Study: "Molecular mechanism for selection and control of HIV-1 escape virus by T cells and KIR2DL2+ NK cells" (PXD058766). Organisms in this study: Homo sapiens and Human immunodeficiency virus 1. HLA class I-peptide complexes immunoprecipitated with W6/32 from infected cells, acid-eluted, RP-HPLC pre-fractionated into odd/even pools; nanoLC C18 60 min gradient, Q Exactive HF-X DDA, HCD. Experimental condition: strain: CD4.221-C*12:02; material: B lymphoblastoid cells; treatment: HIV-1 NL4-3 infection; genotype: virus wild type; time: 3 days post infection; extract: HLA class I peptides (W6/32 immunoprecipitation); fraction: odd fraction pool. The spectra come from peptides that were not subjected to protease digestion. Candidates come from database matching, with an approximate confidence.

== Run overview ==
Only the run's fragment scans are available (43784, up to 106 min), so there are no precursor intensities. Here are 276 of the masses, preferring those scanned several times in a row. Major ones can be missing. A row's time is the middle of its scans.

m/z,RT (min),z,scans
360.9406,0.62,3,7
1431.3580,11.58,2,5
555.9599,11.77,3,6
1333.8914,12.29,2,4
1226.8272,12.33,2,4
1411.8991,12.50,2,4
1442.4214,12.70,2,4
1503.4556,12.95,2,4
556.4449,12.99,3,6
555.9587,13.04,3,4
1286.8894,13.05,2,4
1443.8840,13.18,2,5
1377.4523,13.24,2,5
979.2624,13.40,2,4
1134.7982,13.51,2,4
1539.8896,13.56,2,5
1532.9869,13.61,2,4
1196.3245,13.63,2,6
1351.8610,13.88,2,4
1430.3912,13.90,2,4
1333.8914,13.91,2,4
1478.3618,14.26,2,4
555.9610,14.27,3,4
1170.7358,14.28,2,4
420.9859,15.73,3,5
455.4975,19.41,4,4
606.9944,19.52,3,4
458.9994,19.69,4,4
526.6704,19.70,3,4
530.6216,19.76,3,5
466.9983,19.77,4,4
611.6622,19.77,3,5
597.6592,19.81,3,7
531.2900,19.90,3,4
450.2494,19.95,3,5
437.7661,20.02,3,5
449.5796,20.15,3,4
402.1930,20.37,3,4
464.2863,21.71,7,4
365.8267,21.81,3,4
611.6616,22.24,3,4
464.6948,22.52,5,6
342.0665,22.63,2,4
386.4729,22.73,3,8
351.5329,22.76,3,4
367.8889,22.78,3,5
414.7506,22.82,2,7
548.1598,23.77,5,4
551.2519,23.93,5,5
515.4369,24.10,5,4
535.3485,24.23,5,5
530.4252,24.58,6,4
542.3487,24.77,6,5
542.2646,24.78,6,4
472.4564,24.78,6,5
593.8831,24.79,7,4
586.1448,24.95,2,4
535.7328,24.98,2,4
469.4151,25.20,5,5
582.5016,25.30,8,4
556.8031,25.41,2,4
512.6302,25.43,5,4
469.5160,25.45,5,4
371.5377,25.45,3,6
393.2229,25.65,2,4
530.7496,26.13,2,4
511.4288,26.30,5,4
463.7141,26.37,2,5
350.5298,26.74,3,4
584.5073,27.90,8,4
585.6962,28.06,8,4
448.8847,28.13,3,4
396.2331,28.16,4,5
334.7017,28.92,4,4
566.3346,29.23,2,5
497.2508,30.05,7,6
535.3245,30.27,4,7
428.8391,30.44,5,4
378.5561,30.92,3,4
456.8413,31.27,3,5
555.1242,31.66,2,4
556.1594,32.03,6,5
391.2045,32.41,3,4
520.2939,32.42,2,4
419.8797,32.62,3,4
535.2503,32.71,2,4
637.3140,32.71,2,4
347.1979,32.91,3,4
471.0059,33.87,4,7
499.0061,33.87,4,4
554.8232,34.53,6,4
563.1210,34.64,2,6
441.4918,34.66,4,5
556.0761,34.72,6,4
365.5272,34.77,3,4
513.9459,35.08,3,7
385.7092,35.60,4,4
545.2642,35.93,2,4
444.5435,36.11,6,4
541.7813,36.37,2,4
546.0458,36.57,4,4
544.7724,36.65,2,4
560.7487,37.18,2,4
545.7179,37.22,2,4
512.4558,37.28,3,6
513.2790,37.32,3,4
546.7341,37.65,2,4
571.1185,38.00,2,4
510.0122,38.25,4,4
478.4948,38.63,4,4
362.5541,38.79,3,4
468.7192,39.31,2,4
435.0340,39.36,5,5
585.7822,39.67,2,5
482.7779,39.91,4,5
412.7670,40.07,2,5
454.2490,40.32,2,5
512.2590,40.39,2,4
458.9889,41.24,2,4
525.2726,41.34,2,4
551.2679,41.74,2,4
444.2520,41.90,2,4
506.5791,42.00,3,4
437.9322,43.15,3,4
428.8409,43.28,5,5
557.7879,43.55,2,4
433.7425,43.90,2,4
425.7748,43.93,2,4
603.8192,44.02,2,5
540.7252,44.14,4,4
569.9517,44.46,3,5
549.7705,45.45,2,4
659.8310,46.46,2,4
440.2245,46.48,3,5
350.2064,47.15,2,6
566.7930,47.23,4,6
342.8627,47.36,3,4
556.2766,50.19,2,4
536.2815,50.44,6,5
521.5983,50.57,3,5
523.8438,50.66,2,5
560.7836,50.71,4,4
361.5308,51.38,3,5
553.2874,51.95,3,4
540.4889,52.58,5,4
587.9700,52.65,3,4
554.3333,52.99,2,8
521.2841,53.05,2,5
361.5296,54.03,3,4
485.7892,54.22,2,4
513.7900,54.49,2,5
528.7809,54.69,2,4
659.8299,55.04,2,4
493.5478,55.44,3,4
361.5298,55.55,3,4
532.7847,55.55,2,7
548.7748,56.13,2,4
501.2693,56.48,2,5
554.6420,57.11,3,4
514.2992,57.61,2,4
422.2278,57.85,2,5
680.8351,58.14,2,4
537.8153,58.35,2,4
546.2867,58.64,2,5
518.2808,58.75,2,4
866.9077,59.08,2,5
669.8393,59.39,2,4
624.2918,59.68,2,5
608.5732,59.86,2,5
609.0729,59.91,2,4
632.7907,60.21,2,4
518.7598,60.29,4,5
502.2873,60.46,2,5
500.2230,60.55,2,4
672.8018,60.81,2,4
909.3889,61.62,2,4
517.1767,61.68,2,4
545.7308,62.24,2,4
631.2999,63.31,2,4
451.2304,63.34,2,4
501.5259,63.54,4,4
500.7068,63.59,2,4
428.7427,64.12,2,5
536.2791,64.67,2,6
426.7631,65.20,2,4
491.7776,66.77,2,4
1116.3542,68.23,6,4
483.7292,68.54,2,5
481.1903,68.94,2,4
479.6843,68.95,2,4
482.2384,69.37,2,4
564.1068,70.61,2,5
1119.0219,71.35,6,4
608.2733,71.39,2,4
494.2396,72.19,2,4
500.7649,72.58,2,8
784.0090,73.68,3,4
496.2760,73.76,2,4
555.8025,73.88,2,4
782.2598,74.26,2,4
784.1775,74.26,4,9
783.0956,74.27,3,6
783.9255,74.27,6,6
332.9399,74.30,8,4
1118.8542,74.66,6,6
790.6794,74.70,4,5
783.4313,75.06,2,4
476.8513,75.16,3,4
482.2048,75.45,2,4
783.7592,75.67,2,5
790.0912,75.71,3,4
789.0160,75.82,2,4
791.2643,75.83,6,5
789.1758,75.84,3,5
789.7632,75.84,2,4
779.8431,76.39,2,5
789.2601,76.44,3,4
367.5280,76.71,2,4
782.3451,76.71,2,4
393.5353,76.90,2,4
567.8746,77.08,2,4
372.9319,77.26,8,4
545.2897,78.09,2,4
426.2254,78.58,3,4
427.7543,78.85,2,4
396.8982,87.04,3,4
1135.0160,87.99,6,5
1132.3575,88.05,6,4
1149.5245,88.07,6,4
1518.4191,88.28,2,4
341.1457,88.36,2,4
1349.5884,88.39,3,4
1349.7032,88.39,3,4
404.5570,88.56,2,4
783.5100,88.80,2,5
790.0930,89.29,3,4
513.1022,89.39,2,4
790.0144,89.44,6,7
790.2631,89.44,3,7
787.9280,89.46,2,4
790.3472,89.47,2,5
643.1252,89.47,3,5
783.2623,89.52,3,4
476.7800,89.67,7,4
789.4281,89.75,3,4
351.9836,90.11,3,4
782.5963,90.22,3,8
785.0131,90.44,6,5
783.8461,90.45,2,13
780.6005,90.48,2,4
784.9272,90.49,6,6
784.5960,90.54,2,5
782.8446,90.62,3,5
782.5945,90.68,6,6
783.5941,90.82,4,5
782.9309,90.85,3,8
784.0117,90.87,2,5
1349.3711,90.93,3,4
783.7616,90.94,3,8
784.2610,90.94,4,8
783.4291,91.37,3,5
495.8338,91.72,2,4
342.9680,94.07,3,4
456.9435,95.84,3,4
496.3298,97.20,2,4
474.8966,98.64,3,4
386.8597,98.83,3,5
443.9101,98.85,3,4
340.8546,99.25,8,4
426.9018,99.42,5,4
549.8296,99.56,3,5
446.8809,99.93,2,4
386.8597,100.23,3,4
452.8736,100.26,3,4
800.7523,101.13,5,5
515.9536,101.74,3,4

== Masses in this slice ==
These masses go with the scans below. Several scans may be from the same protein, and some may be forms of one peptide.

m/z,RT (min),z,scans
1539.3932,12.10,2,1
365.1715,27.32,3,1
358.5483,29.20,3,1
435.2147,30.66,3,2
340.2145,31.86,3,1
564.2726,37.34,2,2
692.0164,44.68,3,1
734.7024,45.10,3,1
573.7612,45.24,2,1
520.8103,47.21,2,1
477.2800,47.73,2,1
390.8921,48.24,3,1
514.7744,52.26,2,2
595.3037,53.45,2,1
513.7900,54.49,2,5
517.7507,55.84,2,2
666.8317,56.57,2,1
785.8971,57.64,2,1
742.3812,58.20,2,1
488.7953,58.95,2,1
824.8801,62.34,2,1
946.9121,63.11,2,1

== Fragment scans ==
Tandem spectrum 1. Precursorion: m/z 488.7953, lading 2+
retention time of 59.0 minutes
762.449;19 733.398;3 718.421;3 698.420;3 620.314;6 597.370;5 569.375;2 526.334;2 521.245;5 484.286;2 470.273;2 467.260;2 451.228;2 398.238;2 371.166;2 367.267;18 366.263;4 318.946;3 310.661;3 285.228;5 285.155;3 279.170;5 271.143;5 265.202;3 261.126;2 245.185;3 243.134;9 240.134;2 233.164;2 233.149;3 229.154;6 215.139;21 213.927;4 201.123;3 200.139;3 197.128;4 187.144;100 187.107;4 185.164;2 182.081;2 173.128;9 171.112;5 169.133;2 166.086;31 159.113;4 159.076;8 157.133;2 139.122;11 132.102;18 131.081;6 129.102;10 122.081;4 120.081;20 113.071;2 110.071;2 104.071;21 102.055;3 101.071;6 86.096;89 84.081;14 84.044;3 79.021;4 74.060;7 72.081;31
Best candidate: KAGNILFTL
Reliability: 80%
Annotated peaks:
m/z 132.102: y(1) +L
m/z 233.149: y(2) +T
m/z 200.139: b(2) +KA
m/z 484.286: b(5) +GNI
m/z 597.370: b(6) +L
m/z 215.139: y(2)-H2O
m/z 240.134: b(3)-NH3
m/z 467.260: b(5)-NH3
m/z 569.375: a(6)
m/z 285.155: int(GNI)
m/z 398.238: int(GNIL)
m/z 74.060: imm. T
m/z 84.081: imm. K-NH3
m/z 86.096: imm. L/I
m/z 120.081: imm. F

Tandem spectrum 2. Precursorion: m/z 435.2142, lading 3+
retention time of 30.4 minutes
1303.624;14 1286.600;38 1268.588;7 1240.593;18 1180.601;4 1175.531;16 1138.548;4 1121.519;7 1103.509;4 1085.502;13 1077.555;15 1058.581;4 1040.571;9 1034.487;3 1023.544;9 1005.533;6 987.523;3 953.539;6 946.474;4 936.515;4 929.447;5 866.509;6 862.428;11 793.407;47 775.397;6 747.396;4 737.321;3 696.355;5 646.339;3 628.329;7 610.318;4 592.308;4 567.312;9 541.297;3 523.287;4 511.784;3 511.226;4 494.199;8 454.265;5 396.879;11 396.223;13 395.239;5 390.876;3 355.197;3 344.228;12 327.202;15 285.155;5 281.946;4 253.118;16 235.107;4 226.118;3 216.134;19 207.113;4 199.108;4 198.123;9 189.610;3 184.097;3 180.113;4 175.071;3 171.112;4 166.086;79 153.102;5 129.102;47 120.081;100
Best candidate: no reliable match

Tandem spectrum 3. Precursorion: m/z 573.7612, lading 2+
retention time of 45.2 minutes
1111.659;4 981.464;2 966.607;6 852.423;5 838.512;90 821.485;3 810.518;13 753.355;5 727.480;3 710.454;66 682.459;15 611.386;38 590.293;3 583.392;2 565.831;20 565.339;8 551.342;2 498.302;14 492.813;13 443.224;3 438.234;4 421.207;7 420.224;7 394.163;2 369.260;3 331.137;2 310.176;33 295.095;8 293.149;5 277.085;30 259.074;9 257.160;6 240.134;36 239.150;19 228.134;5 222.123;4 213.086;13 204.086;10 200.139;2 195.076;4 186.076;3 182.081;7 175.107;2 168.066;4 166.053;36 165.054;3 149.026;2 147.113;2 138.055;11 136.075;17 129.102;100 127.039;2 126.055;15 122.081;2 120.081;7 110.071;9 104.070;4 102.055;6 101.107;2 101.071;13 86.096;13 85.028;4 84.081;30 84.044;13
Best candidate: KAQDFYVEM[+15.9949]
Reliability: 90%
From: Ankyrin repeat domain-containing protein 13B (ANKRD13B, Q86YJ7)
Annotated peaks:
m/z 166.053: y(1) +M[+15.9949]
m/z 295.095: y(2) +E
m/z 394.163: y(3) +V
m/z 200.139: b(2) +KA
m/z 443.224: b(4) +QD
m/z 590.293: b(5) +F
m/z 753.355: b(6) +Y
m/z 852.423: b(7) +V
m/z 981.464: b(8) +E
m/z 277.085: y(2)-H2O
m/z 101.107: a(1)
m/z 84.044: imm. E-H2O
m/z 84.081: imm. K-NH3
m/z 101.071: imm. Q
m/z 102.055: imm. E
m/z 120.081: imm. F
m/z 136.075: imm. Y

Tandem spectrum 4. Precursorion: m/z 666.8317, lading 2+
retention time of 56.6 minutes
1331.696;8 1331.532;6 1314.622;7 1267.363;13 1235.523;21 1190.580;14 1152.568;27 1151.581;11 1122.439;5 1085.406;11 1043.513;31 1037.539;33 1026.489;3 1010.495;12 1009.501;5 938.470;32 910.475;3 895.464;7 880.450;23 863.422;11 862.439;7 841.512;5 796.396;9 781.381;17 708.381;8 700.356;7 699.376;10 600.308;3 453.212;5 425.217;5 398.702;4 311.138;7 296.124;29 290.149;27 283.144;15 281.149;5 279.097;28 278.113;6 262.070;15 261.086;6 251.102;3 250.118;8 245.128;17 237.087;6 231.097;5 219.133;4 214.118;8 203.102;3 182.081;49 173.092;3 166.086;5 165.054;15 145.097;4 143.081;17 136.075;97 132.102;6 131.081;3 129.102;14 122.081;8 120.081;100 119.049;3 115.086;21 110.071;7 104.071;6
Best candidate: AAFYVRTEVNY
Reliability: 99%
From: Importin-9 (IPO9, Q96P70)
Annotated peaks:
m/z 182.081: y(1) +Y
m/z 296.124: y(2) +N
m/z 781.381: y(6)
m/z 880.450: y(7) +V
m/z 1043.513: y(8) +Y
m/z 1190.580: y(9) +F
m/z 143.081: b(2) +AA
m/z 290.149: b(3) +F
m/z 453.212: b(4) +Y
m/z 708.381: b(6) +VR
m/z 938.470: b(8) +TE
m/z 1037.539: b(9) +V
m/z 1151.581: b(10) +N
m/z 278.113: y(2)-H2O
m/z 279.097: y(2)-NH3
m/z 862.439: y(7)-H2O
m/z 863.422: y(7)-NH3
m/z 1026.489: y(8)-NH3
m/z 115.086: a(2)
m/z 425.217: a(4)
m/z 910.475: a(8)
m/z 203.102: int(TE-CO)
m/z 214.118: int(VN)
m/z 231.097: int(TE)
m/z 283.144: int(FY-CO)
m/z 311.138: int(FY)
m/z 120.081: imm. F
m/z 136.075: imm. Y

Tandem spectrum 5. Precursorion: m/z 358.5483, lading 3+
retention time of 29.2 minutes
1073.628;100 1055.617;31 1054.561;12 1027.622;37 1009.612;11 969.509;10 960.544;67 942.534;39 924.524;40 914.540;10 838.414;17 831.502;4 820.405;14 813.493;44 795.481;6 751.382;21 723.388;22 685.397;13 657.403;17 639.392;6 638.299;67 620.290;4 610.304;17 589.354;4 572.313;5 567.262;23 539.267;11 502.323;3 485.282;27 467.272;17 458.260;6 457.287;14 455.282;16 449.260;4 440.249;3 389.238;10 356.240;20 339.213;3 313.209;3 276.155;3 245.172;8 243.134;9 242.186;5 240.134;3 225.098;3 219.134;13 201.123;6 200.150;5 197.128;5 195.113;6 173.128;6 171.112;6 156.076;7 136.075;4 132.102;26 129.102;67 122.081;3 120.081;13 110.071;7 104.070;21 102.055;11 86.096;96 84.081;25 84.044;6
Best candidate: RAKESLKEL
Reliability: 99%
From: Ribonuclease inhibitor (RNH1, P13489)
Annotated peaks:
m/z 132.102: y(1) +L
m/z 389.238: y(3) +KE
m/z 502.323: y(4) +L
m/z 589.354: y(5) +S
m/z 356.240: b(3) +RAK
m/z 485.282: b(4) +E
m/z 572.313: b(5) +S
m/z 685.397: b(6) +L
m/z 813.493: b(7) +K
m/z 942.534: b(8) +E
m/z 243.134: y(2)-H2O
m/z 339.213: b(3)-NH3
m/z 467.272: b(4)-H2O
m/z 795.481: b(7)-H2O
m/z 924.524: b(8)-H2O
m/z 200.150: a(2)
m/z 457.287: a(4)
m/z 657.403: a(6)
m/z 914.540: a(8)
m/z 1073.628: precursor
m/z 458.260: int(KESL)
m/z 84.044: imm. E-H2O
m/z 84.081: imm. K-NH3
m/z 86.096: imm. L/I
m/z 102.055: imm. E

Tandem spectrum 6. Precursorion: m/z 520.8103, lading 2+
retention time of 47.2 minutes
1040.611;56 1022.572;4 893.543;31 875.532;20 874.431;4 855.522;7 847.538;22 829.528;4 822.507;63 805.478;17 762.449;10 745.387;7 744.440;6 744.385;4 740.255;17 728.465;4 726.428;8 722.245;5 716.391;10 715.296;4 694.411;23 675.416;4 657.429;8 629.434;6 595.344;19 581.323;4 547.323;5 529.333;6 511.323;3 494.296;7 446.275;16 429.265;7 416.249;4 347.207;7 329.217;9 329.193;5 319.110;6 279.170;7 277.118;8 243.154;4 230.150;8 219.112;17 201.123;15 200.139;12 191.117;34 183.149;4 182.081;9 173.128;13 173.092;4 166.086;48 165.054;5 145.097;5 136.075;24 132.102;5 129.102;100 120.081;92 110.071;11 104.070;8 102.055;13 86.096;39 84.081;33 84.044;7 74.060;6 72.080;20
Best candidate: FAKVTKSLF
Reliability: 99%
From: Serine/threonine-protein kinase PLK3 (PLK3, Q9H4B4)
Annotated peaks:
m/z 166.086: y(1) +F
m/z 279.170: y(2) +L
m/z 494.296: y(4) +KS
m/z 595.344: y(5) +T
m/z 694.411: y(6) +V
m/z 822.507: y(7) +K
m/z 893.543: y(8) +A
m/z 219.112: b(2) +FA
m/z 347.207: b(3) +K
m/z 446.275: b(4) +V
m/z 547.323: b(5) +T
m/z 675.416: b(6) +K
m/z 762.449: b(7) +S
m/z 875.532: b(8) +L
m/z 805.478: y(7)-NH3
m/z 329.193: b(3)-H2O
m/z 744.440: b(7)-H2O
m/z 429.265: b(8)-H2O(2+)
m/z 191.117: a(2)
m/z 847.538: a(8)
m/z 1040.611: precursor
m/z 173.128: int(VT-CO)
m/z 200.139: int(AK)
m/z 201.123: int(VT)
m/z 230.150: int(TK)
m/z 329.217: int(KVT)
m/z 416.249: int(VTKS)
m/z 72.080: imm. V
m/z 74.060: imm. T
m/z 84.081: imm. K-NH3
m/z 86.096: imm. L/I
m/z 120.081: imm. F

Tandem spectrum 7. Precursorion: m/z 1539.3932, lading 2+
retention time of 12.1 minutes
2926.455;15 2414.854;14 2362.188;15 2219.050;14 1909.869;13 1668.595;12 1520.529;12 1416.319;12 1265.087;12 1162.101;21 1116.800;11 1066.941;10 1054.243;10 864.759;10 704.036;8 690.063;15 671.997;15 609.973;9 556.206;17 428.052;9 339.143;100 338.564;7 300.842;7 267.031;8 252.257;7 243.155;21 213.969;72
Best candidate: none found

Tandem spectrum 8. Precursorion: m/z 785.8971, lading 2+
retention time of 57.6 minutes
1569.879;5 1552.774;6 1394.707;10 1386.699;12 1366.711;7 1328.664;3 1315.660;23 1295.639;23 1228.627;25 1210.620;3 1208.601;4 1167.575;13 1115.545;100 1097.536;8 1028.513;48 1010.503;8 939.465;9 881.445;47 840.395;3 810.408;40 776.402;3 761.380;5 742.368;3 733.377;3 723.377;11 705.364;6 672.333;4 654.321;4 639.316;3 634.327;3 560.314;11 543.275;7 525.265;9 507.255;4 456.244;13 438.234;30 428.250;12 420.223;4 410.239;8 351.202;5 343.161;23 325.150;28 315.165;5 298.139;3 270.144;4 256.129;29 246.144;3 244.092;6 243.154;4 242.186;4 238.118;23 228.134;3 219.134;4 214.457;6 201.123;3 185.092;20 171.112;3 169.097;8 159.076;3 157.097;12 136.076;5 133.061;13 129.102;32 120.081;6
Best candidate: SPASLSFASYRQVAS
Reliability: 99%
From: Protein mono-ADP-ribosyltransferase PARP4 (PARP4, Q9UKK3)
Annotated peaks:
m/z 560.314: y(5)
m/z 723.377: y(6) +Y
m/z 810.408: y(7) +S
m/z 881.445: y(8) +A
m/z 1028.513: y(9) +F
m/z 1115.545: y(10) +S
m/z 1228.627: y(11) +L
m/z 1315.660: y(12) +S
m/z 1386.699: y(13) +A
m/z 185.092: b(2) +SP
m/z 256.129: b(3) +A
m/z 343.161: b(4) +S
m/z 456.244: b(5) +L
m/z 543.275: b(6) +S
m/z 761.380: b(8) +FA
m/z 1167.575: b(11) +SYR
m/z 1295.639: b(12) +Q
m/z 1394.707: b(13) +V
m/z 733.377: b(14)(2+) +A
m/z 159.076: y(2)-H2O
m/z 705.364: y(6)-H2O
m/z 1010.503: y(9)-H2O
m/z 1097.536: y(10)-H2O
m/z 1210.620: y(11)-H2O
m/z 238.118: b(3)-H2O
m/z 325.150: b(4)-H2O
m/z 438.234: b(5)-H2O
m/z 525.265: b(6)-H2O
m/z 672.333: b(7)-H2O
m/z 639.316: b(12)-H2O(2+)
m/z 157.097: a(2)
m/z 228.134: a(3)
m/z 315.165: a(4)
m/z 428.250: a(5)
m/z 1366.711: a(13)
m/z 169.097: int(PA)
m/z 171.112: int(VA)
m/z 201.123: int(SL)
m/z 120.081: imm. F
m/z 136.076: imm. Y

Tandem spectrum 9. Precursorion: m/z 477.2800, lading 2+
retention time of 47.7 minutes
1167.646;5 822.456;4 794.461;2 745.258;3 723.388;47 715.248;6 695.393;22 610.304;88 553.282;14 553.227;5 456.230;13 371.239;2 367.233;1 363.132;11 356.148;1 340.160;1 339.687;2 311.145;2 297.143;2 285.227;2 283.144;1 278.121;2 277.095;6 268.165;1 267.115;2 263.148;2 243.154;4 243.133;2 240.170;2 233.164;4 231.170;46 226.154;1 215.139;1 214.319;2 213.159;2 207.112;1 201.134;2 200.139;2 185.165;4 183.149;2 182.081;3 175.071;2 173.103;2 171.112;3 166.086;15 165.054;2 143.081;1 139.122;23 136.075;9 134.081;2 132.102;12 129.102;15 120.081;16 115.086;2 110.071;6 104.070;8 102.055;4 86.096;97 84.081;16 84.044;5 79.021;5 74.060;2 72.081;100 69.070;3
Best candidate: RANNPGIVL
Reliability: 98%
From: Probable ATP-dependent RNA helicase DDX56 (DDX56, Q9NY93)
Annotated peaks:
m/z 132.102: y(1) +L
m/z 231.170: y(2) +V
m/z 456.230: b(4)
m/z 553.282: b(5) +P
m/z 610.304: b(6) +G
m/z 723.388: b(7) +I
m/z 822.456: b(8) +V
m/z 213.159: y(2)-H2O
m/z 297.143: b(6)-NH3(2+)
m/z 695.393: a(7)
m/z 794.461: a(8)
m/z 171.112: int(GI)
m/z 268.165: int(PGI)
m/z 367.233: int(PGIV)
m/z 72.081: imm. V
m/z 86.096: imm. L/I

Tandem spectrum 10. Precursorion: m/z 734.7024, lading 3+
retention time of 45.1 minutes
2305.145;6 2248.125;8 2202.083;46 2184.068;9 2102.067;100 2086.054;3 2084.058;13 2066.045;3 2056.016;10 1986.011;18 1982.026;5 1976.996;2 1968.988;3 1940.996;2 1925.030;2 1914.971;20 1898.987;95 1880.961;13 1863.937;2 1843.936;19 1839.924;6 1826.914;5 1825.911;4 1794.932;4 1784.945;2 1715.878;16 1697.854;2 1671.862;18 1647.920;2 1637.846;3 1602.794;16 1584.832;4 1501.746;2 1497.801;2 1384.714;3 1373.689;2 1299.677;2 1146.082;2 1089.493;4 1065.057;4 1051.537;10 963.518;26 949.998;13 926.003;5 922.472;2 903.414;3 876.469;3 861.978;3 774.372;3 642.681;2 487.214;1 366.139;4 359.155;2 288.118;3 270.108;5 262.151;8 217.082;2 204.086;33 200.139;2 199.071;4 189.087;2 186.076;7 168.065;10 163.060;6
Best candidate: DTAAQITQRKWEAAREAEQ
Reliability: 99%
From: HLA class I histocompatibility antigen, B alpha chain (HLA-B, P01889)
Annotated peaks:
m/z 774.372: y(7)
m/z 903.414: y(8) +E
m/z 1089.493: y(9) +W
m/z 1373.689: y(11) +RK
m/z 1501.746: y(12) +Q
m/z 1602.794: y(13) +T
m/z 1715.878: y(14) +I
m/z 1843.936: y(15) +Q
m/z 922.472: y(15)(2+)
m/z 1914.971: y(16) +A
m/z 1986.011: y(17) +A
m/z 217.082: b(2) +DT
m/z 288.118: b(3) +A
m/z 359.155: b(4) +A
m/z 487.214: b(5) +Q
m/z 1299.677: b(11)
m/z 2056.016: b(18)
m/z 1697.854: y(14)-H2O
m/z 1825.911: y(15)-H2O
m/z 1826.914: y(15)-NH3
m/z 1968.988: y(17)-NH3
m/z 199.071: b(2)-H2O
m/z 270.108: b(3)-H2O
m/z 189.087: a(2)
m/z 2202.083: precursor

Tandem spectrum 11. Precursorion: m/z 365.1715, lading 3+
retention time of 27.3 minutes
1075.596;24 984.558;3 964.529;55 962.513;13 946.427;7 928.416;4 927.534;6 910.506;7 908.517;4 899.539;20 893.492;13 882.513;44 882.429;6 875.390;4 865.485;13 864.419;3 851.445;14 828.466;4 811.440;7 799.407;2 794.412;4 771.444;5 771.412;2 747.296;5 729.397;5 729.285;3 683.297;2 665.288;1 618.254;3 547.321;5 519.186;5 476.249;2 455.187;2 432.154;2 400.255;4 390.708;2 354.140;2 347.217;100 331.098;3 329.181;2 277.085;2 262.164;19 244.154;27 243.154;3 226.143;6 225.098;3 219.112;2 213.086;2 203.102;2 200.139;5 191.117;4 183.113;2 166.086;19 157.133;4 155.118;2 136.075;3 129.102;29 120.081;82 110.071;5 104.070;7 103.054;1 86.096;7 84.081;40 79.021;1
Best candidate: FAKEVSHEM[+15.9949]
Reliability: 99%
From: mRNA-capping enzyme (RNGTT, O60942)
Annotated peaks:
m/z 432.154: y(3) +HEM[+15.9949]
m/z 519.186: y(4) +S
m/z 618.254: y(5) +V
m/z 747.296: y(6) +E
m/z 875.390: y(7) +K
m/z 946.427: y(8) +A
m/z 219.112: b(2) +FA
m/z 476.249: b(4) +KE
m/z 799.407: b(7) +VSH
m/z 277.085: y(2)-H2O
m/z 455.187: y(4)-CH4SO
m/z 683.297: y(6)-CH4SO
m/z 729.285: y(6)-H2O
m/z 882.429: y(8)-CH4SO
m/z 928.416: y(8)-H2O
m/z 191.117: a(2)
m/z 771.412: a(7)
m/z 84.081: imm. K-NH3
m/z 110.071: imm. H
m/z 120.081: imm. F

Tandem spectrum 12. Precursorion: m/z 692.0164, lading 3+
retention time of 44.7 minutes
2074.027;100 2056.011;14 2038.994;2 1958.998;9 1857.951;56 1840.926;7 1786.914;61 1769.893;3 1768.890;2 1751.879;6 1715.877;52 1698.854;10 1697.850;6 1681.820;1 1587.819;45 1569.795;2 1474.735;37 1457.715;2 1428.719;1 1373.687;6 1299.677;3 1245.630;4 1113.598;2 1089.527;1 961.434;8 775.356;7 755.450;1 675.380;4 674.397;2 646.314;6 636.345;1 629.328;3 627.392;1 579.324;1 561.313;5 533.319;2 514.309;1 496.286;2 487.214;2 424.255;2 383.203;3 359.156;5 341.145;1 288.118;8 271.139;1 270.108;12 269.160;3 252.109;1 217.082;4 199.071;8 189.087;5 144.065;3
Against scan 10, the neutral mass is about 128.06 Da lighter. Recurring here: scan 10's b(2), b(3), b(4), b(5) and b(11). Moved by the same mass: scan 10's y(7) to 646.314 (y(6) here), y(8) to 775.356 (y(7) here), y(9) to 961.434 (y(8) here), y(11) to 1245.630 (y(10) here), y(12) to 1373.687 (y(11) here).
Best candidate: DTAAQITQRKWEAAREAE
Reliability: 99%
From: HLA class I histocompatibility antigen, B alpha chain (HLA-B, P01889)
Annotated peaks:
m/z 646.314: y(6)
m/z 775.356: y(7) +E
m/z 961.434: y(8) +W
m/z 1089.527: y(9) +K
m/z 1245.630: y(10) +R
m/z 1373.687: y(11) +Q
m/z 1474.735: y(12) +T
m/z 1587.819: y(13) +I
m/z 1715.877: y(14) +Q
m/z 1786.914: y(15) +A
m/z 1857.951: y(16) +A
m/z 1958.998: y(17) +T
m/z 217.082: b(2) +DT
m/z 288.118: b(3) +A
m/z 359.156: b(4) +A
m/z 487.214: b(5) +Q
m/z 1113.598: b(10)
m/z 1299.677: b(11) +W
m/z 1428.719: b(12) +E
m/z 1457.715: y(12)-NH3
m/z 1569.795: y(13)-H2O
m/z 1698.854: y(14)-NH3
m/z 1768.890: y(15)-H2O
m/z 1769.893: y(15)-NH3
m/z 1840.926: y(16)-NH3
m/z 199.071: b(2)-H2O
m/z 270.108: b(3)-H2O
m/z 341.145: b(4)-H2O
m/z 189.087: a(2)
m/z 2074.027: precursor
m/z 271.139: int(AAQ)
m/z 514.309: int(TQRK)

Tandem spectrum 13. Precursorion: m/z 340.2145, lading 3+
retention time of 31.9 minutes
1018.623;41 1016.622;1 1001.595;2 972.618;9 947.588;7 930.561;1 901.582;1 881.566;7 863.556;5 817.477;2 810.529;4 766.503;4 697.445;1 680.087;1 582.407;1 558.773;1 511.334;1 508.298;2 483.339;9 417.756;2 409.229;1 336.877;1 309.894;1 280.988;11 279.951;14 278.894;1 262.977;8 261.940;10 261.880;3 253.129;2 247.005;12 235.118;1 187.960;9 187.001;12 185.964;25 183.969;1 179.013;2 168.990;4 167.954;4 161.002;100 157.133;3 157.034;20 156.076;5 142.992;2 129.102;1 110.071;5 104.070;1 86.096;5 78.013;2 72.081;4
Best candidate: ALRGLVRPH
Reliability: 90%
From: Probable ATP-dependent RNA helicase DDX56 (DDX56, Q9NY93)
Annotated peaks:
m/z 156.076: y(1) +H
m/z 253.129: y(2) +P
m/z 409.229: y(3) +R
m/z 508.298: y(4) +V
m/z 417.756: y(7)(2+) +RGL
m/z 947.588: y(8) +L
m/z 511.334: b(5)
m/z 766.503: b(7) +VR
m/z 863.556: b(8) +P
m/z 235.118: y(2)-H2O
m/z 817.477: y(7)-NH3
m/z 930.561: y(8)-NH3
m/z 157.133: a(2)
m/z 483.339: a(5)
m/z 1018.623: precursor
m/z 72.081: imm. V
m/z 86.096: imm. L/I
m/z 110.071: imm. H

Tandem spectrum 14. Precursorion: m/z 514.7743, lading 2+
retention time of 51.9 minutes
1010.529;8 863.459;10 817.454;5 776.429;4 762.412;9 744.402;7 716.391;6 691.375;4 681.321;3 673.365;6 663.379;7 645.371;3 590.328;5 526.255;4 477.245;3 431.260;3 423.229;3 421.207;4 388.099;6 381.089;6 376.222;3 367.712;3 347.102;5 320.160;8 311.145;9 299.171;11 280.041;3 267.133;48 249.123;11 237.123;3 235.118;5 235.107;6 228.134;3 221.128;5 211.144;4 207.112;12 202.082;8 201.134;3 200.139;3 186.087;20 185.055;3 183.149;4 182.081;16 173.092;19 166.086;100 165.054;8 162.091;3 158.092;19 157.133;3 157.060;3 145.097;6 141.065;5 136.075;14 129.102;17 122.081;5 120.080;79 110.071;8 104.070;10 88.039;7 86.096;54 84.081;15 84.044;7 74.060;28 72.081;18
Best candidate: FSKNITATF
Reliability: 99%
From: SR-related and CTD-associated factor 4 (SCAF4, O95104)
Annotated peaks:
m/z 166.086: y(1) +F
m/z 267.133: y(2) +T
m/z 235.107: b(2) +FS
m/z 477.245: b(4) +KN
m/z 590.328: b(5) +I
m/z 691.375: b(6) +T
m/z 762.412: b(7) +A
m/z 863.459: b(8) +T
m/z 249.123: y(2)-H2O
m/z 320.160: y(3)-H2O
m/z 421.207: y(4)-H2O
m/z 776.429: y(7)-H2O
m/z 673.365: b(6)-H2O
m/z 744.402: b(7)-H2O
m/z 423.229: b(8)-H2O(2+)
m/z 207.112: a(2)
m/z 663.379: a(6)
m/z 145.097: int(TA-CO)
m/z 173.092: int(TA)
m/z 200.139: int(NI-CO)
m/z 228.134: int(NI)
m/z 74.060: imm. T
m/z 84.081: imm. K-NH3
m/z 86.096: imm. L/I
m/z 120.080: imm. F

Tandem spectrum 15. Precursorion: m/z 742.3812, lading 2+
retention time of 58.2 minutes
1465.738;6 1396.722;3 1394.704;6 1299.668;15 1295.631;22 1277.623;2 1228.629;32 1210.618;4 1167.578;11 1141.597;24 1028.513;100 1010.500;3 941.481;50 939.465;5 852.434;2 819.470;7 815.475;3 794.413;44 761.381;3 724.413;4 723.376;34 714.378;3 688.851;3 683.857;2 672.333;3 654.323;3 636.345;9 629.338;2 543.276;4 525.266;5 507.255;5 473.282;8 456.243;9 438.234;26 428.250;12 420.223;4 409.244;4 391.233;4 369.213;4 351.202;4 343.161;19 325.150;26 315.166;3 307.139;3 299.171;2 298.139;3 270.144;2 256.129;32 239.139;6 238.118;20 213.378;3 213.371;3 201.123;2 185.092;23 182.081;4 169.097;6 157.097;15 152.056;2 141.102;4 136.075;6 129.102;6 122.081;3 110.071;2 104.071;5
Against scan 8, the neutral mass is about 87.03 Da lighter. Recurring here: that scan's b(3), b(4), b(5), b(6), b(8), b(11), b(12) and b(13). Shifted by that mass: scan 8's y(5) to 473.282 (y(4) here), y(6) to 636.345 (y(5) here), y(7) to 723.376 (y(6) here), y(8) to 794.413 (y(7) here), y(9) to 941.481 (y(8) here).
Best candidate: SPASLSFASYRQVA
Reliability: 99%
From: Protein mono-ADP-ribosyltransferase PARP4 (PARP4, Q9UKK3)
Annotated peaks:
m/z 473.282: y(4)
m/z 636.345: y(5) +Y
m/z 723.376: y(6) +S
m/z 794.413: y(7) +A
m/z 941.481: y(8) +F
m/z 1028.513: y(9) +S
m/z 1141.597: y(10) +L
m/z 1228.629: y(11) +S
m/z 1299.668: y(12) +A
m/z 1396.722: y(13) +P
m/z 185.092: b(2) +SP
m/z 256.129: b(3) +A
m/z 343.161: b(4) +S
m/z 456.243: b(5) +L
m/z 543.276: b(6) +S
m/z 761.381: b(8) +FA
m/z 1167.578: b(11) +SYR
m/z 1295.631: b(12) +Q
m/z 1394.704: b(13) +V
m/z 299.171: y(3)-H2O
m/z 1010.500: y(9)-H2O
m/z 1210.618: y(11)-H2O
m/z 238.118: b(3)-H2O
m/z 325.150: b(4)-H2O
m/z 438.234: b(5)-H2O
m/z 525.266: b(6)-H2O
m/z 672.333: b(7)-H2O
m/z 1277.623: b(12)-H2O
m/z 688.851: b(13)-H2O(2+)
m/z 157.097: a(2)
m/z 315.166: a(4)
m/z 428.250: a(5)
m/z 141.102: int(PA-CO)
m/z 169.097: int(PA)
m/z 201.123: int(SL)
m/z 369.213: int(PASL)
m/z 136.075: imm. Y

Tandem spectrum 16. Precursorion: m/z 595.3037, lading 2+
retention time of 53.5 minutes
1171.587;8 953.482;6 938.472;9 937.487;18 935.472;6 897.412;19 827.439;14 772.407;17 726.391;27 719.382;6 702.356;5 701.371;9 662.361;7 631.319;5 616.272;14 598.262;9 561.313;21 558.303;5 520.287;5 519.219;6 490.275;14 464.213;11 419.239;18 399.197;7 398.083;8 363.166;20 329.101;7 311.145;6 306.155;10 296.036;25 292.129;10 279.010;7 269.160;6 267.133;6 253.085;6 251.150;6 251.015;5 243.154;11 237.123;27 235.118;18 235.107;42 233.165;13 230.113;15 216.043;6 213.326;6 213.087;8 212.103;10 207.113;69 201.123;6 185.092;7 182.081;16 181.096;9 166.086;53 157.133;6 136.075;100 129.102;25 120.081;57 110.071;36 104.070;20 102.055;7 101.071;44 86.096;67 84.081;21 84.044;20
Best candidate: YAQTPAHIAAF
Reliability: 99%
From: Ankyrin repeat domain-containing protein 10 (ANKRD10, Q9NXR5)
Annotated peaks:
m/z 166.086: y(1) +F
m/z 237.123: y(2) +A
m/z 558.303: y(5) +HIA
m/z 726.391: y(7) +PA
m/z 827.439: y(8) +T
m/z 235.107: b(2) +YA
m/z 363.166: b(3) +Q
m/z 464.213: b(4) +T
m/z 953.482: b(9)
m/z 937.487: y(9)-H2O
m/z 938.472: y(9)-NH3
m/z 935.472: b(9)-H2O
m/z 207.113: a(2)
m/z 212.103: int(QT-H2O)
m/z 230.113: int(QT)
m/z 251.150: int(HI)
m/z 306.155: int(PAH)
m/z 419.239: int(PAHI)
m/z 490.275: int(PAHIA)
m/z 561.313: int(PAHIAA)
m/z 84.044: imm. Q-NH3
m/z 86.096: imm. L/I
m/z 101.071: imm. Q
m/z 110.071: imm. H
m/z 120.081: imm. F
m/z 136.075: imm. Y

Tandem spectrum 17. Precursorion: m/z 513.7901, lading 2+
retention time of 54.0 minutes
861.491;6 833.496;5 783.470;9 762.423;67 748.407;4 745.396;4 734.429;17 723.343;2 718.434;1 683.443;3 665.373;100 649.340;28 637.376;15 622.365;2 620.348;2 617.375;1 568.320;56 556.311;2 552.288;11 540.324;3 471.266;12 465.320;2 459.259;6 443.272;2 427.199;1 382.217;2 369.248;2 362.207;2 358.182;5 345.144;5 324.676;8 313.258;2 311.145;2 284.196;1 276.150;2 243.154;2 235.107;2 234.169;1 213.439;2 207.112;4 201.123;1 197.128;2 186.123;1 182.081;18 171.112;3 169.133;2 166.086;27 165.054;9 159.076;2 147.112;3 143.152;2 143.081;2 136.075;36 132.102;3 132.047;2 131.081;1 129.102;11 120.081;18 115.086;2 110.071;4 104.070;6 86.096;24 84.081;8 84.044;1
Best candidate: NSRIPPPVF
Reliability: 99%
From: E3 ubiquitin-protein ligase UBR4 (UBR4, Q5T4S7)
Annotated peaks:
m/z 166.086: y(1) +F
m/z 362.207: y(3) +PV
m/z 459.259: y(4) +P
m/z 556.311: y(5) +P
m/z 358.182: b(3) +NSR
m/z 471.266: b(4) +I
m/z 568.320: b(5) +P
m/z 665.373: b(6) +P
m/z 762.423: b(7) +P
m/z 861.491: b(8) +V
m/z 276.150: b(5)-NH3(2+)
m/z 324.676: b(6)-NH3(2+)
m/z 745.396: b(7)-NH3
m/z 443.272: a(4)
m/z 540.324: a(5)
m/z 637.376: a(6)
m/z 734.429: a(7)
m/z 833.496: a(8)
m/z 169.133: int(PV-CO)
m/z 197.128: int(PV)
m/z 86.096: imm. L/I
m/z 120.081: imm. F

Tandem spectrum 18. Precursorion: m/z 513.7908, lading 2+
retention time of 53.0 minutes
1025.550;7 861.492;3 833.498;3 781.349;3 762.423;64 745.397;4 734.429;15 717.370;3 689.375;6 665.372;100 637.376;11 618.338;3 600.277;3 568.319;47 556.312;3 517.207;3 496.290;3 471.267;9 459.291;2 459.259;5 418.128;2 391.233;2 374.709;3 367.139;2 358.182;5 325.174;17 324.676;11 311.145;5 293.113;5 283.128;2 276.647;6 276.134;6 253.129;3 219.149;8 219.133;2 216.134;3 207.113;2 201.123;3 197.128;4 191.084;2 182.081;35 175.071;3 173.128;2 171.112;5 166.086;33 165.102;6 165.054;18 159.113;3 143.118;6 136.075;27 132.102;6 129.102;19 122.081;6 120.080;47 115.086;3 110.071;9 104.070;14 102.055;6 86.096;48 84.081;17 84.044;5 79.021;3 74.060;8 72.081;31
Same precursor as scan 17. Shared peaks include scan 17's b(4), b(5), b(6), b(7), b(8), y(1), y(4) and y(5).
Best candidate: NSRIPPPVF
Reliability: 99%
From: E3 ubiquitin-protein ligase UBR4 (UBR4, Q5T4S7)
Annotated peaks:
m/z 166.086: y(1) +F
m/z 459.259: y(4) +PPV
m/z 556.312: y(5) +P
m/z 358.182: b(3) +NSR
m/z 471.267: b(4) +I
m/z 568.319: b(5) +P
m/z 665.372: b(6) +P
m/z 762.423: b(7) +P
m/z 861.492: b(8) +V
m/z 324.676: b(6)-NH3(2+)
m/z 745.397: b(7)-NH3
m/z 637.376: a(6)
m/z 734.429: a(7)
m/z 833.498: a(8)
m/z 197.128: int(PV)
m/z 391.233: int(PPPV)
m/z 72.081: imm. V
m/z 86.096: imm. L/I
m/z 120.080: imm. F

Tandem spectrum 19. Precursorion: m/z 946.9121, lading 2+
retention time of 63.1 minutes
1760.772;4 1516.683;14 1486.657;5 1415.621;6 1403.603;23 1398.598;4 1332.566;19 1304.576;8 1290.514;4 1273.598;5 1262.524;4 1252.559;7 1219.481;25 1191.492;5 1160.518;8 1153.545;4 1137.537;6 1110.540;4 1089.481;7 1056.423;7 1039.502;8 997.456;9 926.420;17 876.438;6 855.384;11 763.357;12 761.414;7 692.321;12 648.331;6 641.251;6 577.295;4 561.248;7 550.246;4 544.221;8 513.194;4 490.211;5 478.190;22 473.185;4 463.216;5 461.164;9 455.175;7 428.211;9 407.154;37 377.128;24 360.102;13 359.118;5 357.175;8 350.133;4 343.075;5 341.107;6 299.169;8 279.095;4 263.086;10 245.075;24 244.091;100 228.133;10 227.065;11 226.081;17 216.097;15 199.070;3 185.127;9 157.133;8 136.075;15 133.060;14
Best candidate: DQYAYDGKDYIALNED
Reliability: 99%
From: HLA class I histocompatibility antigen, B alpha chain (HLA-B, P01889)
Annotated peaks:
m/z 263.086: y(2) +ED
m/z 377.128: y(3) +N
m/z 490.211: y(4) +L
m/z 561.248: y(5) +A
m/z 1137.537: y(10)
m/z 1252.559: y(11) +D
m/z 1415.621: y(12) +Y
m/z 1486.657: y(13) +A
m/z 244.091: b(2) +DQ
m/z 407.154: b(3) +Y
m/z 478.190: b(4) +A
m/z 641.251: b(5) +Y
m/z 1056.423: b(9)
m/z 1219.481: b(10) +Y
m/z 1332.566: b(11) +I
m/z 1403.603: b(12) +A
m/z 1516.683: b(13) +L
m/z 245.075: y(2)-H2O
m/z 359.118: y(3)-H2O
m/z 360.102: y(3)-NH3
m/z 473.185: y(4)-NH3
m/z 544.221: y(5)-NH3
m/z 1398.598: y(12)-NH3
m/z 226.081: b(2)-H2O
m/z 227.065: b(2)-NH3
m/z 461.164: b(4)-NH3
m/z 216.097: a(2)
m/z 1191.492: a(10)
m/z 1304.576: a(11)
m/z 157.133: int(IA-CO)
m/z 185.127: int(IA)
m/z 228.133: int(LN)
m/z 279.095: int(YD)
m/z 299.169: int(ALN)
m/z 350.133: int(AYD)
m/z 357.175: int(LNE)
m/z 428.211: int(ALNE)
m/z 463.216: int(DYIA)
m/z 513.194: int(YAYD)
m/z 136.075: imm. Y

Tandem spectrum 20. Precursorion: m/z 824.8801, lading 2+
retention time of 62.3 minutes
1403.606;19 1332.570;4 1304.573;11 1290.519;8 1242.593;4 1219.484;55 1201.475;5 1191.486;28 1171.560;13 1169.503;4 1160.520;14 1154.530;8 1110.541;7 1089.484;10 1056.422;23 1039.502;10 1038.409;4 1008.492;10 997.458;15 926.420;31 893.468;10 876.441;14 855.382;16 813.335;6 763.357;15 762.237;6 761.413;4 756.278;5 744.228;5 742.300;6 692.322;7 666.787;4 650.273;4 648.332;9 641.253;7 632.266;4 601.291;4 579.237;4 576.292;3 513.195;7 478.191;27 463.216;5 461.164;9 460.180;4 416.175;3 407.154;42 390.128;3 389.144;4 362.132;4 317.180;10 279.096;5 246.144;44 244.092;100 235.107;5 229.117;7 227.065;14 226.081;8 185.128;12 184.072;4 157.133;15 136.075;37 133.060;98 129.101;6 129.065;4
Relative to scan 19, the neutral mass is about 244.06 Da lighter. Shared peaks include scan 19's b(2), b(3), b(4), b(5), b(9), b(10), b(11) and b(12). Moved by the same mass: that scan's y(3) to 133.060 (y(1) here), y(4) to 246.144 (y(2) here), y(5) to 317.180 (y(3) here), y(10) to 893.468 (y(8) here), y(11) to 1008.492 (y(9) here).
Best candidate: DQYAYDGKDYIALN
Reliability: 99%
From: HLA class I histocompatibility antigen, B alpha chain (HLA-B, P01889)
Annotated peaks:
m/z 133.060: y(1) +N
m/z 246.144: y(2) +L
m/z 317.180: y(3) +A
m/z 893.468: y(8)
m/z 1008.492: y(9) +D
m/z 1171.560: y(10) +Y
m/z 1242.593: y(11) +A
m/z 244.092: b(2) +DQ
m/z 407.154: b(3) +Y
m/z 478.191: b(4) +A
m/z 641.253: b(5) +Y
m/z 756.278: b(6) +D
m/z 1056.422: b(9) +GKD
m/z 1219.484: b(10) +Y
m/z 1332.570: b(11) +I
m/z 666.787: b(11)(2+)
m/z 1403.606: b(12) +A
m/z 229.117: y(2)-NH3
m/z 876.441: y(8)-NH3
m/z 1154.530: y(10)-NH3
m/z 226.081: b(2)-H2O
m/z 227.065: b(2)-NH3
m/z 389.144: b(3)-H2O
m/z 390.128: b(3)-NH3
m/z 460.180: b(4)-H2O
m/z 461.164: b(4)-NH3
m/z 1038.409: b(9)-H2O
m/z 1201.475: b(10)-H2O
m/z 1191.486: a(10)
m/z 1304.573: a(11)
m/z 157.133: int(IA-CO)
m/z 185.128: int(IA)
m/z 235.107: int(YA)
m/z 279.096: int(YD)
m/z 416.175: int(DGKD)
m/z 463.216: int(DYIA)
m/z 513.195: int(YAYD)
m/z 136.075: imm. Y

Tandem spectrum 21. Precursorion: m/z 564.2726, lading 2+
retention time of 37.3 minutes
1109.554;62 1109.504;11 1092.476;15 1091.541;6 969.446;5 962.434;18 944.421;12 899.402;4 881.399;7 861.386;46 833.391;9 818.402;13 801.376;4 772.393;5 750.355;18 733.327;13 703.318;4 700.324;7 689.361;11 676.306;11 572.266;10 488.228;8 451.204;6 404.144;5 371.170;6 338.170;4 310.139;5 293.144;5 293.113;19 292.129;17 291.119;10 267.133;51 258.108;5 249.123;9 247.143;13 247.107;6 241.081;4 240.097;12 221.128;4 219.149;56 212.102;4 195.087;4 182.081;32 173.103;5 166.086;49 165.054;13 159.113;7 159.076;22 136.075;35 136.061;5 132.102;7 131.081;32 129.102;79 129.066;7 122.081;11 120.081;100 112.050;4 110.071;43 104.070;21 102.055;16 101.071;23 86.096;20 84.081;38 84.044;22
Best candidate: FVKDAQEQY
Reliability: 99%
From: Protein diaphanous homolog 1 (DIAPH1, O60610)
Annotated peaks:
m/z 182.081: y(1) +Y
m/z 310.139: y(2) +Q
m/z 881.399: y(7)
m/z 247.143: b(2) +FV
m/z 689.361: b(6)
m/z 818.402: b(7) +E
m/z 292.129: y(2)-H2O
m/z 293.113: y(2)-NH3
m/z 801.376: b(7)-NH3
m/z 219.149: a(2)
m/z 84.044: imm. E-H2O
m/z 84.081: imm. K-NH3
m/z 101.071: imm. Q
m/z 102.055: imm. E
m/z 120.081: imm. F
m/z 136.075: imm. Y

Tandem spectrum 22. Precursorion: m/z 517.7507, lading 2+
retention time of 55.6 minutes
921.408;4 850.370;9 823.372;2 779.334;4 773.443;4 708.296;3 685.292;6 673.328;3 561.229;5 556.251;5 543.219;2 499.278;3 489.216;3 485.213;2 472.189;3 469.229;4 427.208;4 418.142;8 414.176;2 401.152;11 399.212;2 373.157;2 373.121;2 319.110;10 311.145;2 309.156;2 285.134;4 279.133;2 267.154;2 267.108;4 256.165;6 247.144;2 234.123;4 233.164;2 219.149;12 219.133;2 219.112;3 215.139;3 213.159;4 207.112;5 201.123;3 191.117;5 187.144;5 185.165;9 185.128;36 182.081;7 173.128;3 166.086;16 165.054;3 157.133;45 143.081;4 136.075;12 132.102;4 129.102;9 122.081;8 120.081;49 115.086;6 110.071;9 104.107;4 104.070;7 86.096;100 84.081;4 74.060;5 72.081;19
Best candidate: LAAAFHEEF
Reliability: 99%
From: RNA-binding protein FXR1 (FXR1, P51114)
Annotated peaks:
m/z 166.086: y(1) +F
m/z 561.229: y(4) +HEE
m/z 708.296: y(5) +F
m/z 779.334: y(6) +A
m/z 850.370: y(7) +A
m/z 921.408: y(8) +A
m/z 185.128: b(2) +LA
m/z 256.165: b(3) +A
m/z 543.219: y(4)-H2O
m/z 157.133: a(2)
m/z 115.086: int(AA-CO)
m/z 143.081: int(AA)
m/z 191.117: int(AF-CO)
m/z 219.112: int(AF)
m/z 267.108: int(HE)
m/z 285.134: int(FH)
m/z 414.176: int(FHE)
m/z 427.208: int(AAFH)
m/z 485.213: int(AFHE)
m/z 86.096: imm. L/I
m/z 110.071: imm. H
m/z 120.081: imm. F

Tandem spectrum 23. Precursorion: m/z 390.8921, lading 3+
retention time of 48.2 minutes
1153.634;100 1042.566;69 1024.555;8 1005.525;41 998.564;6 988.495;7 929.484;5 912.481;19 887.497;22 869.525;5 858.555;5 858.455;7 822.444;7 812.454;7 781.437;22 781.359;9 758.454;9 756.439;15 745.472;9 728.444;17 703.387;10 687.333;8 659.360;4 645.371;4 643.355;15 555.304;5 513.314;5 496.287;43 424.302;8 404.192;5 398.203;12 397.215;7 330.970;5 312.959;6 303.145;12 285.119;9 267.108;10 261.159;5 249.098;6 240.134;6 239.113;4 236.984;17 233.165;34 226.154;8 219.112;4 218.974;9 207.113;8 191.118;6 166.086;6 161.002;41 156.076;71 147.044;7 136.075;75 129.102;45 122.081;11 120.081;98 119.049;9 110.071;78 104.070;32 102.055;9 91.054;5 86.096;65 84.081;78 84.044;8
Best candidate: KLRDFLLEH
Reliability: 99%
From: Syntaxin-18 (STX18, Q9P2W9)
Annotated peaks:
m/z 156.076: y(1) +H
m/z 285.119: y(2) +E
m/z 398.203: y(3) +L
m/z 929.484: y(7)
m/z 1042.566: y(8) +L
m/z 513.314: b(4)
m/z 267.108: y(2)-H2O
m/z 1024.555: y(8)-H2O
m/z 496.287: b(4)-NH3
m/z 643.355: b(5)-NH3
m/z 756.439: b(6)-NH3
m/z 869.525: b(7)-NH3
m/z 998.564: b(8)-NH3
m/z 84.044: imm. E-H2O
m/z 84.081: imm. K-NH3
m/z 86.096: imm. L/I
m/z 102.055: imm. E
m/z 110.071: imm. H
m/z 120.081: imm. F

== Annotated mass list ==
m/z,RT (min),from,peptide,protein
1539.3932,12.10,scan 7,unknown,-
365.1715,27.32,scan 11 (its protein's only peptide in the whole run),FAKEVSHEM[+15.9949],RNGTT (rests on one peptide)
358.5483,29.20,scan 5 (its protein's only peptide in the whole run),RAKESLKEL,RNH1 (rests on one peptide)
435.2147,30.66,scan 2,unknown,-
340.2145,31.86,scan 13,ALRGLVRPH,DDX56
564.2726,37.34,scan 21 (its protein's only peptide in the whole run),FVKDAQEQY,DIAPH1 (rests on one peptide)
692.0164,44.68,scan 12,DTAAQITQRKWEAAREAE,HLA-B
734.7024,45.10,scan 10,DTAAQITQRKWEAAREAEQ,HLA-B
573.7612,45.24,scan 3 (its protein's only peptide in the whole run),KAQDFYVEM[+15.9949],ANKRD13B (rests on one peptide)
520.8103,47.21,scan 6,FAKVTKSLF,PLK3
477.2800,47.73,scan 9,RANNPGIVL,DDX56
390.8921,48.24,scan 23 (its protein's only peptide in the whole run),KLRDFLLEH,STX18 (rests on one peptide)
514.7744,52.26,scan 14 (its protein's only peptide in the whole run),FSKNITATF,SCAF4 (rests on one peptide)
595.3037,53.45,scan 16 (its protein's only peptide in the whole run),YAQTPAHIAAF,ANKRD10 (rests on one peptide)
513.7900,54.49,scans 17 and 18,NSRIPPPVF,UBR4
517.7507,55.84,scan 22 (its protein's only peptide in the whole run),LAAAFHEEF,FXR1 (rests on one peptide)
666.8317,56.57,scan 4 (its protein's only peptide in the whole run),AAFYVRTEVNY,IPO9 (rests on one peptide)
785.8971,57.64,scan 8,SPASLSFASYRQVAS,PARP4
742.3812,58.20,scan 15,SPASLSFASYRQVA,PARP4
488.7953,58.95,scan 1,KAGNILFTL (uncertain),-
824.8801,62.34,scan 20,DQYAYDGKDYIALN,HLA-B
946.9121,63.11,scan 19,DQYAYDGKDYIALNED,HLA-B

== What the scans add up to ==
- Scans 8 and 15: 2 peptides of Protein mono-ADP-ribosyltransferase PARP4 (PARP4, Q9UKK3). These scans cover residues 1335-1349 of its 1724 residues.
- Scans 9 and 13: 2 peptides of Probable ATP-dependent RNA helicase DDX56 (DDX56, Q9NY93). These scans cover residues 378-386 and 500-508 of its 547 residues.
- Scans 10, 12, 19 and 20: 4 peptides of HLA class I histocompatibility antigen, B alpha chain (HLA-B, P01889). These scans cover residues 138-153 and 161-179 of its 362 residues.